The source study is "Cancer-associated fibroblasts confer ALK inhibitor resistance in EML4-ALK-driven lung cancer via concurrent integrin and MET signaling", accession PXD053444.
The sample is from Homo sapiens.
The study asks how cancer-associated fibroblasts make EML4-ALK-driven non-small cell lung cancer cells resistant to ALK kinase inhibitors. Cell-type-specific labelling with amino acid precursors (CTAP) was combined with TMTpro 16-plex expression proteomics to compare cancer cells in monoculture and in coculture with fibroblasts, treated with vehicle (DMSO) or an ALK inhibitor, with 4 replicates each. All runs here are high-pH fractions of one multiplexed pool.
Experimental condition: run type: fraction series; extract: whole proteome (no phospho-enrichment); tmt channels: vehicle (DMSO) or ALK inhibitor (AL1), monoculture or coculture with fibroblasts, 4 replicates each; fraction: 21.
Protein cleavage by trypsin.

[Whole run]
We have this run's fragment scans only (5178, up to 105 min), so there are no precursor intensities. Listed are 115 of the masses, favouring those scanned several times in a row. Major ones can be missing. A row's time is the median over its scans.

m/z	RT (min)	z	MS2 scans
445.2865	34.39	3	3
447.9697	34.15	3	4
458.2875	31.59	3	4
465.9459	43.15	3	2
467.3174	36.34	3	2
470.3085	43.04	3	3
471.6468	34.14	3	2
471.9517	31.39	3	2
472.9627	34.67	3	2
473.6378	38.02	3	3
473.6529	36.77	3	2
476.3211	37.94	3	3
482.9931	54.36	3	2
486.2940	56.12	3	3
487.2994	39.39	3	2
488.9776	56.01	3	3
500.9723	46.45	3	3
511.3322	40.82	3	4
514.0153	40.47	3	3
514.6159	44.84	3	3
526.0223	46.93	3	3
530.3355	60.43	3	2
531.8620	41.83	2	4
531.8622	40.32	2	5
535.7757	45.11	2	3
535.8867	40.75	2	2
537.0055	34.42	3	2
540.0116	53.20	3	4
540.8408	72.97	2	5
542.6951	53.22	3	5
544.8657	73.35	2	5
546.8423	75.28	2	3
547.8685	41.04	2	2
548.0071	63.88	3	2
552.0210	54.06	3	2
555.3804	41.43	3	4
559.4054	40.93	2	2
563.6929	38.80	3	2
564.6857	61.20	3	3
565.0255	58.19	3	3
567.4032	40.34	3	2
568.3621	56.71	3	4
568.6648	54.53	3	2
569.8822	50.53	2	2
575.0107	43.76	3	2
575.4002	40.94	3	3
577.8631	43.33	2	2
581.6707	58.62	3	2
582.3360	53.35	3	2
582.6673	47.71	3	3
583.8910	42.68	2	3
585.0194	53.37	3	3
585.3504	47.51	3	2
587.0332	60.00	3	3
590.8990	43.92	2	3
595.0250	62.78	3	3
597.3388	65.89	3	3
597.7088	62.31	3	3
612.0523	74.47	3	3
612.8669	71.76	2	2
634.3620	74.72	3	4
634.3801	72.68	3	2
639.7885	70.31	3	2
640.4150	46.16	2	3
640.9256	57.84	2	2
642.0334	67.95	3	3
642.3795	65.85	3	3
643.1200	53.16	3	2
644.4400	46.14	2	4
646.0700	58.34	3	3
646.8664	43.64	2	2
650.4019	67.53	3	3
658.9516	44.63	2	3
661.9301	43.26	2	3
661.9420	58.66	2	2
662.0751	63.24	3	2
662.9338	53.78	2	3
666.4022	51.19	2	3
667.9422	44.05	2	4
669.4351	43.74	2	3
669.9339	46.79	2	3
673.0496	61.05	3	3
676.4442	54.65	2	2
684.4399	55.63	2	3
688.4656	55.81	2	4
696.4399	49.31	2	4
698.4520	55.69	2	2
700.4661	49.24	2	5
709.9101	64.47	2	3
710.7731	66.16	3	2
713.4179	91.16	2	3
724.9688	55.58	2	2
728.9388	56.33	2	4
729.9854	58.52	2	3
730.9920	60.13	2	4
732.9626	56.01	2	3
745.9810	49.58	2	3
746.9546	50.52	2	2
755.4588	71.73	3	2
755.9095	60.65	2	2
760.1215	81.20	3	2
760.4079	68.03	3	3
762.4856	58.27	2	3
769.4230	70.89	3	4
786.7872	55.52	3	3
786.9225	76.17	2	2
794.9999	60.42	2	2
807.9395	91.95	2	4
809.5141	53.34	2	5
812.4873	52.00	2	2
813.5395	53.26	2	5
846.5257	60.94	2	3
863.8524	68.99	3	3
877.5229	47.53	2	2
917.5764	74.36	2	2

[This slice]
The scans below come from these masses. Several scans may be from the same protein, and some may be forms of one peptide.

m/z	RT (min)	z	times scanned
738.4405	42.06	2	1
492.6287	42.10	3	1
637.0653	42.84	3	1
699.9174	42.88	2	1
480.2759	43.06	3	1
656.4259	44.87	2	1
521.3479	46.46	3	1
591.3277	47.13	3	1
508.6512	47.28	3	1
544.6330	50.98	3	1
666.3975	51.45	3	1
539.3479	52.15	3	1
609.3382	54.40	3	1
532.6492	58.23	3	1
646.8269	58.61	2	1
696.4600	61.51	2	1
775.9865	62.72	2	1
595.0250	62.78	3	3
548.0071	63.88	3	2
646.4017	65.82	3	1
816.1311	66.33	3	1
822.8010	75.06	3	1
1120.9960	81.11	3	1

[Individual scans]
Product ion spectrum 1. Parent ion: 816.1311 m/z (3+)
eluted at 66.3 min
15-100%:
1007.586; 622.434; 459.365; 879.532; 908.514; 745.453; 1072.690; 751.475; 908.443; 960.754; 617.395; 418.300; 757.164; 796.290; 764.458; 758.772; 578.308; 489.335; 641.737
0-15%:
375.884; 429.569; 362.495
Call: not identified

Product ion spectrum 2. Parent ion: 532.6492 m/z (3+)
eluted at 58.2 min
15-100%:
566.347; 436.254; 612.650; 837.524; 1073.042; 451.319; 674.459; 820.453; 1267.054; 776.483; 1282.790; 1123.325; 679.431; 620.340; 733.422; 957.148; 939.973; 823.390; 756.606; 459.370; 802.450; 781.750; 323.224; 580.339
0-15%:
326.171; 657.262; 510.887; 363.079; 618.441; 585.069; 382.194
Call: (tmtpro)-MPSLSPIDK(tmtpro) (secure)
Protein: Unconventional myosin-Ib (MYO1B, O43795)
Fragment ions: y1 451.319, y2 566.347, y3 679.431, y4 776.483, b1 436.254, b3 620.340, b4 733.422, b5 820.453, b5-18 802.450, int PID 326.171

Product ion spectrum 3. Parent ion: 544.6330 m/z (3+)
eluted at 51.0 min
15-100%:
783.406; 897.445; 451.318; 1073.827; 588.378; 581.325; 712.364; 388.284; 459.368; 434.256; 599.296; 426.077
Call: (tmtpro)-EFMANFHK(tmtpro) (secure)
Protein: Beta-1,4-galactosyltransferase 4 (B4GALT4, O60513)
Fragment ions: y1 451.318, y2 588.378, b1 434.256, b2 581.325, b3 712.364, b4 783.406, b5 897.445

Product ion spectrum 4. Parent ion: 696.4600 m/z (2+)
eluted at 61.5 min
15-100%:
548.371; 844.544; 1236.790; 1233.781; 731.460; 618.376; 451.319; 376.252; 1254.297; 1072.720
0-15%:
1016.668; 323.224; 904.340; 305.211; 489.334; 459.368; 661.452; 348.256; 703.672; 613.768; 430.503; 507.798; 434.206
Call: (tmtpro)-ALELLPK(tmtpro) (secure)
Protein: Inhibitor of nuclear factor kappa-B kinase subunit beta (IKBKB, O14920)
Fragment ions: y1 451.319, y2 548.371, y3 661.452, y6 1016.668, b1 376.252, b2 489.334, b3 618.376, b4 731.460, b5 844.544, a1 348.256

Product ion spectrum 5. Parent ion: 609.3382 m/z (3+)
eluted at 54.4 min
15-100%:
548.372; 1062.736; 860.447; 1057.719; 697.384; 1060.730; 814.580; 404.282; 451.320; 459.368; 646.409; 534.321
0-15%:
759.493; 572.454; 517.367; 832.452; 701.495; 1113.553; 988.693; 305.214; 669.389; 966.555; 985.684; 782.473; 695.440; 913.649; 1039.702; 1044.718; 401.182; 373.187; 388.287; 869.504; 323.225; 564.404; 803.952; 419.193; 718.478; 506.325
Call: (tmtpro)-ASAYYPSSFPK(tmtpro) (secure)
Protein: Transmembrane protein 119 (TMEM119, Q4V9L6)
Fragment ions: y1 451.320, y2 548.372, y3 695.440, y4 782.473, y5 869.504, y6 966.555, b3 534.321, b4 697.384, b5 860.447, b8-18 1113.553, a3 506.325, a4 669.389, a5 832.452, int PSSF 419.193, cleaved tag 305.214

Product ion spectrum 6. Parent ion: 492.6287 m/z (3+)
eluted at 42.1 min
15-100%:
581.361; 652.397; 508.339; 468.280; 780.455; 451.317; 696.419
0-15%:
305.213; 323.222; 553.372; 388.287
Call: (tmtpro)-YLAQTSGK(tmtpro) (secure)
Protein: Glutathione peroxidase 7 (GPX7, Q96SL4)
Fragment ions: y1 451.317, y2 508.339, y4 696.419, b1 468.280, b2 581.361, b3 652.397, b4 780.455, cleaved tag 305.213

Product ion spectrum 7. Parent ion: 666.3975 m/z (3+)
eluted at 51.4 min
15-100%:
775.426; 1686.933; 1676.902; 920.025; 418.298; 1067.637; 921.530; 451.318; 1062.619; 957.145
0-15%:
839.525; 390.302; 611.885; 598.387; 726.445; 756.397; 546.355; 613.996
Call: (tmtpro)-IQNDAGVRIQFK(tmtpro) (secure)
Protein: Far upstream element-binding protein 2 (KHSRP, Q92945) (or a close relative)
Fragment ions: y1 451.318, y2 598.387, y3 726.445, y4 839.525, y8(2+) 611.885, b1 418.298, b2 546.355, b4 775.426, a1 390.302

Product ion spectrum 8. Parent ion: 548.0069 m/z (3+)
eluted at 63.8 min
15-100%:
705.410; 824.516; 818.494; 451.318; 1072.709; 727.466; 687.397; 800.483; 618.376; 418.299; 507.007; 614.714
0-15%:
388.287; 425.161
Call: (tmtpro)-IAESIPYLK(tmtpro) (secure)
Protein: Aspartyl/asparaginyl beta-hydroxylase (ASPH, Q12797)
Fragment ions: y1 451.318, y3 727.466, y4 824.516, b1 418.299, b3 618.376, b4 705.410, b5 818.494, b4-18 687.397, b5-18 800.483

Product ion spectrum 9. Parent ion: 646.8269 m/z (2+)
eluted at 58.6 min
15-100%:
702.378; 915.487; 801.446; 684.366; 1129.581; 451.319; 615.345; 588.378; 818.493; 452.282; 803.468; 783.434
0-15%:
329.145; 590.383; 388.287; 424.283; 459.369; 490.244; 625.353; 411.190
Call: none found

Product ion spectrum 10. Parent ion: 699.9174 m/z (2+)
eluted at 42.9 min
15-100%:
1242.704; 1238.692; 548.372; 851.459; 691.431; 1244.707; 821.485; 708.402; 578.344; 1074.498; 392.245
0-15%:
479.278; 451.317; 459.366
Call: (tmtpro)-SSVLC(cam)PK(tmtpro) (secure)
Protein: Choline transporter-like protein 1 (SLC44A1, Q8WWI5)
Fragment ions: y1 451.317, y2 548.372, y3 708.402, y4 821.485, b1 392.245, b2 479.278, b3 578.344, b4 691.431, b5 851.459

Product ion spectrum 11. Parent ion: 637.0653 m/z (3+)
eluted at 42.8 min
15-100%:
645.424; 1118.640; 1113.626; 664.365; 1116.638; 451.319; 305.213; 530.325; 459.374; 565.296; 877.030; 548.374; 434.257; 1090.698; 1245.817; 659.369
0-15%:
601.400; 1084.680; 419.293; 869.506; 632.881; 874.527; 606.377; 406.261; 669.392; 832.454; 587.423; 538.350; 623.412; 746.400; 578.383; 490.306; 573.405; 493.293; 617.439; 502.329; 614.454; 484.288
Call: (tmtpro)-EMVPAK(tmtpro)PPK(tmtpro) (secure)
Protein: 2-hydroxyacyl-CoA lyase 2 (ILVBL, A1L0T0)
Fragment ions: y1 451.319, y2 548.374, y3 645.424, y6 1245.817, y6(2+) 623.412, b1 434.257, b2 565.296, b3 664.365, b5 832.454, b6(2+) 632.881, a1 406.261, int PAK(tmtpro) 601.400, cleaved tag 305.213

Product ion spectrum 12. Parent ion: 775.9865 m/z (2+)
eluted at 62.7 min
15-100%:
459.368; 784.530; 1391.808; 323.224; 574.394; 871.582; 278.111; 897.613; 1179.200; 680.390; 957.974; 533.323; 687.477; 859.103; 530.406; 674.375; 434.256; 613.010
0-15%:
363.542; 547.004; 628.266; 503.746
Call: unidentified

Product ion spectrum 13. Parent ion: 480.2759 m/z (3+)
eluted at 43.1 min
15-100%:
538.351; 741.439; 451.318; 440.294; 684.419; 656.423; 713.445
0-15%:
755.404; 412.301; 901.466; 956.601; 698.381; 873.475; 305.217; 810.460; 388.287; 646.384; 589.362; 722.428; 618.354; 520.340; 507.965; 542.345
Call: LRGLPFGC(cam)SK(tmtpro) (secure)
Protein: Heterogeneous nuclear ribonucleoprotein H2 (HNRNPH2, P55795) (or a close relative)
Fragment ions: y1 451.318, y2 538.351, y3 698.381, y4 755.404, b4 440.294, b6 684.419, b7 741.439, b8 901.466, y2-18 520.340, a4 412.301, a6 656.423, a7 713.445, a8 873.475

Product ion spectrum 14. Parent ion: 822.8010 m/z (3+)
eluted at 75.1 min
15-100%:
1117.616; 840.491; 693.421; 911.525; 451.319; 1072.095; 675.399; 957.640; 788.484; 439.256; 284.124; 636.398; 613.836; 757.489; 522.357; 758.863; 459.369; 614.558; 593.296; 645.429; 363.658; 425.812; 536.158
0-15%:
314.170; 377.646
Call: (tmtpro)-EQLLQSNPVLEAFGNAK(tmtpro) (secure)
Protein: Unconventional myosin-Ib (MYO1B, O43795) (or a close relative)
Fragment ions: y1 451.319, y2 522.357, y3 636.398, y4 693.421, y5 840.491, y6 911.525, b3 675.399, b4 788.484, b7 1117.616, int LEA 314.170, int PVLE 439.256

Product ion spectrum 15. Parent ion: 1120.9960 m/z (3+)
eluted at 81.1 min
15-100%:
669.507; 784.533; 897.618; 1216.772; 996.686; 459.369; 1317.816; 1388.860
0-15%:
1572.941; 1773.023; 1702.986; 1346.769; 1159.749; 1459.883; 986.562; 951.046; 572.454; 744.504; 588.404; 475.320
Call: (tmtpro)-QADTK(tmtpro)AIQHLWAAIEIIRNQK(tmtpro) with an M+1 precursor (uncertain)
Protein: Zinc finger MYND domain-containing protein 11 (ZMYND11, Q15326), if the peptide is right
Fragment ions: y8 1317.816, y9 1388.860, y10 1459.883, b11(2+) 951.046, b12(2+) 986.562

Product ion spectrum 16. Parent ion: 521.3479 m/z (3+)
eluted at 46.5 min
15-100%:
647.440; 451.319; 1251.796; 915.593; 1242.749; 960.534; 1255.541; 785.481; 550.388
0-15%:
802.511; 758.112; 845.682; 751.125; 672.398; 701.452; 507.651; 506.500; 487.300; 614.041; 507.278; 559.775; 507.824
Call: (tmtpro)-ERVLIPVK(tmtpro) (secure)
Protein: KH domain-containing, RNA-binding, signal transduction-associated protein 1 (KHDRBS1, Q07666) (or a close relative)
Fragment ions: y1 451.319, y2 550.388, y3 647.440, b4 802.511, b5 915.593, b3-17 672.398, b4-17 785.481

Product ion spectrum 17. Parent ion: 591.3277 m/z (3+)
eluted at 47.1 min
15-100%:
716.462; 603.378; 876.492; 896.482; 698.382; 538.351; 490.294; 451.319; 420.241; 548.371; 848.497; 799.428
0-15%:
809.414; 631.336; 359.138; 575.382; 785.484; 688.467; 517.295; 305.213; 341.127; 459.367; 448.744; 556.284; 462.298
Call: (tmtpro)-GQLLC(cam)PTC(cam)SK(tmtpro) (secure)
Protein: LIM and cysteine-rich domains protein 1 (LMCD1, Q9NZU5)
Fragment ions: y1 451.319, y2 538.351, y3 698.382, y4 799.428, y5 896.482, y5(2+) 448.744, b2 490.294, b3 603.378, b4 716.462, b5 876.492, a2 462.298, a3 575.382, a4 688.467, a5 848.497, int C(cam)PT-18 341.127, int C(cam)PT 359.138, cleaved tag 305.213

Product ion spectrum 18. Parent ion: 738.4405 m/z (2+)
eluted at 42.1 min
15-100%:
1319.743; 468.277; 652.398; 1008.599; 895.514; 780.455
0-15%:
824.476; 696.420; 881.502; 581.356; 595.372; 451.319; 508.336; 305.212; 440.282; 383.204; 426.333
Same neutral mass as scan 6, in a different charge state and at about the same time. The peaks in common include that scan's b1, b2, b3, b4, y1, y2 and y4.
Call: (tmtpro)-YLAQTSGK(tmtpro) (secure)
Protein: Glutathione peroxidase 7 (GPX7, Q96SL4)
Fragment ions: y1 451.319, y2 508.336, y3 595.372, y4 696.420, y5 824.476, y6 895.514, y7 1008.599, b1 468.277, b2 581.356, b3 652.398, b4 780.455, b5 881.502, a1 440.282, cleaved tag 305.212

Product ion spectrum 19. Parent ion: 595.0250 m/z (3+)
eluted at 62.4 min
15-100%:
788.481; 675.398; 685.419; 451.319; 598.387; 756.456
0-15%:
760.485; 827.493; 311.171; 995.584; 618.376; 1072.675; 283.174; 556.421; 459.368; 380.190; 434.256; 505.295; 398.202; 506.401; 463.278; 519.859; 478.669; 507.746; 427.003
Call: (tmtpro)-EALGIPAAASFK(tmtpro) (secure)
Protein: Bifunctional purine biosynthesis protein ATIC (ATIC, P31939)
Fragment ions: y1 451.319, y2 598.387, y3 685.419, y4 756.456, y5 827.493, y7 995.584, b1 434.256, b2 505.295, b3 618.376, b4 675.398, b5 788.481, a5 760.485, int PAAA 311.171, int PAAAS 398.202

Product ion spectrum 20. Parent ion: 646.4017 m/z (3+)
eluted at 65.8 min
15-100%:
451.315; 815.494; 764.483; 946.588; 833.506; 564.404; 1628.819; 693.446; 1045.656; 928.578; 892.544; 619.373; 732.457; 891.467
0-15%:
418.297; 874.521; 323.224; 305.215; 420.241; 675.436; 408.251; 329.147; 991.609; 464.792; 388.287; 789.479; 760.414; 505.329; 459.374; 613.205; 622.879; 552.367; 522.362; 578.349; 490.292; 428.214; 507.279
Call: (tmtpro)-ISNLTIVQAEIK(tmtpro) (secure)
Protein: Inhibitor of nuclear factor kappa-B kinase-interacting protein (IKBIP, Q70UQ0)
Fragment ions: y1 451.315, y2 564.404, y3 693.446, y4 764.483, y5 892.544, y6 991.609, b1 418.297, b2 505.329, b3 619.373, b4 732.457, b5 833.506, b6 946.588, b7 1045.656, y3-18 675.436, b5-18 815.494, b6-18 928.578, int QAE 329.147, int VQAE 428.214, cleaved tag 305.215

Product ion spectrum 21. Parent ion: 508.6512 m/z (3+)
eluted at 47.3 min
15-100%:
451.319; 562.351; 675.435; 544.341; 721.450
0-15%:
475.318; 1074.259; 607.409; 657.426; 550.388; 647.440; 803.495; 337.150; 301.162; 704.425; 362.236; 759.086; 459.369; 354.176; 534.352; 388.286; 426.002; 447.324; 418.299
Call: (tmtpro)-GLSIQNGVK(tmtpro) (secure)
Protein: Disabled homolog 2 (DAB2, P98082)
Fragment ions: y1 451.319, y2 550.388, y3 607.409, y4 721.450, b1 362.236, b2 475.318, b3 562.351, b4 675.435, b5 803.495, y4-17 704.425, b3-18 544.341, b4-18 657.426, a2 447.324, a3 534.352, a4 647.440

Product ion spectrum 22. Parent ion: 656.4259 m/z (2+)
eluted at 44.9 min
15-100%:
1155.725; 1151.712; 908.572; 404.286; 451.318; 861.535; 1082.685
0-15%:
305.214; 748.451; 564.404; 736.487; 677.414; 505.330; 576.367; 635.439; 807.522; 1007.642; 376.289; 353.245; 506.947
Call: (tmtpro)-VTATALK(tmtpro) (secure)
Protein: Pre-rRNA-processing protein TSR2 homolog (TSR2, Q969E8)
Fragment ions: y1 451.318, y2 564.404, y3 635.439, y4 736.487, y5 807.522, y6 908.572, b1 404.286, b2 505.330, b3 576.367, b4 677.414, b5 748.451, b6 861.535, a1 376.289, cleaved tag 305.214

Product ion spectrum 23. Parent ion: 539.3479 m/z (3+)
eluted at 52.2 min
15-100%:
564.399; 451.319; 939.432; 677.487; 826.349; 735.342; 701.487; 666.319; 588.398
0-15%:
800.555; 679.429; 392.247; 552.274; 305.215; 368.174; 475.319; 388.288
Call: (tmtpro)-AVILVHDIK(tmtpro) (probable)
Protein: Activating signal cointegrator 1 complex subunit 3 (ASCC3, Q8N3C0)
Fragment ions: y1 451.319, y2 564.399, y3 679.429, b2 475.319, b3 588.398, b4 701.487, b5 800.555, cleaved tag 305.215

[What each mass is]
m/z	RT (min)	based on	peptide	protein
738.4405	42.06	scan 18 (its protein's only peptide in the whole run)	(tmtpro)-YLAQTSGK(tmtpro)	GPX7 (rests on one peptide)
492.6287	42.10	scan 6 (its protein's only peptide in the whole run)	(tmtpro)-YLAQTSGK(tmtpro)	GPX7 (rests on one peptide)
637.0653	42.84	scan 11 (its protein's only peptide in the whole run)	(tmtpro)-EMVPAK(tmtpro)PPK(tmtpro)	ILVBL (rests on one peptide)
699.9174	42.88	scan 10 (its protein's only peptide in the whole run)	(tmtpro)-SSVLC(cam)PK(tmtpro)	SLC44A1 (rests on one peptide)
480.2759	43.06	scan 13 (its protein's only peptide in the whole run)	LRGLPFGC(cam)SK(tmtpro)	HNRNPH2 (or a close relative) (rests on one peptide)
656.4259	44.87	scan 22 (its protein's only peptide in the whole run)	(tmtpro)-VTATALK(tmtpro)	TSR2 (rests on one peptide)
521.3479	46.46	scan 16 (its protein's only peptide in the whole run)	(tmtpro)-ERVLIPVK(tmtpro)	KHDRBS1 (or a close relative) (rests on one peptide)
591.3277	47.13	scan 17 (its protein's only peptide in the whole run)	(tmtpro)-GQLLC(cam)PTC(cam)SK(tmtpro)	LMCD1 (rests on one peptide)
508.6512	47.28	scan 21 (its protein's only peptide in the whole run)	(tmtpro)-GLSIQNGVK(tmtpro)	DAB2 (rests on one peptide)
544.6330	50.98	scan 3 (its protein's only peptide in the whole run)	(tmtpro)-EFMANFHK(tmtpro)	B4GALT4 (rests on one peptide)
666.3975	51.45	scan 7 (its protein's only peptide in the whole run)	(tmtpro)-IQNDAGVRIQFK(tmtpro)	KHSRP (or a close relative) (rests on one peptide)
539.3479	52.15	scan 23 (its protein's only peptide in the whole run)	(tmtpro)-AVILVHDIK(tmtpro)	ASCC3 (rests on one peptide)
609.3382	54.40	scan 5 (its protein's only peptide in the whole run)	(tmtpro)-ASAYYPSSFPK(tmtpro)	TMEM119 (rests on one peptide)
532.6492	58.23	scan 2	(tmtpro)-MPSLSPIDK(tmtpro)	MYO1B
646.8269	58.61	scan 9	unlabelled	-
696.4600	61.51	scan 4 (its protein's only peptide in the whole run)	(tmtpro)-ALELLPK(tmtpro)	IKBKB (rests on one peptide)
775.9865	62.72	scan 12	unlabelled	-
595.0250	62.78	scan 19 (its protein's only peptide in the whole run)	(tmtpro)-EALGIPAAASFK(tmtpro)	ATIC (rests on one peptide)
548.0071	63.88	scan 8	(tmtpro)-IAESIPYLK(tmtpro)	ASPH
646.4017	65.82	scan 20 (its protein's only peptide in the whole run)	(tmtpro)-ISNLTIVQAEIK(tmtpro)	IKBIP (rests on one peptide)
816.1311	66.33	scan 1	unlabelled	-
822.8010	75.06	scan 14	(tmtpro)-EQLLQSNPVLEAFGNAK(tmtpro)	MYO1B (or a close relative)
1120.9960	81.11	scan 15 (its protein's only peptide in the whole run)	(tmtpro)-QADTK(tmtpro)AIQHLWAAIEIIRNQK(tmtpro) with an M+1 precursor (uncertain)	ZMYND11, if the peptide is right (rests on one peptide)

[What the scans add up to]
- Scans 2 and 14: 2 peptides of Unconventional myosin-Ib (MYO1B, O43795). These scans cover residues 140-156 and 889-897 of its 1136 residues. 1 of the peptides could also come from a close relative.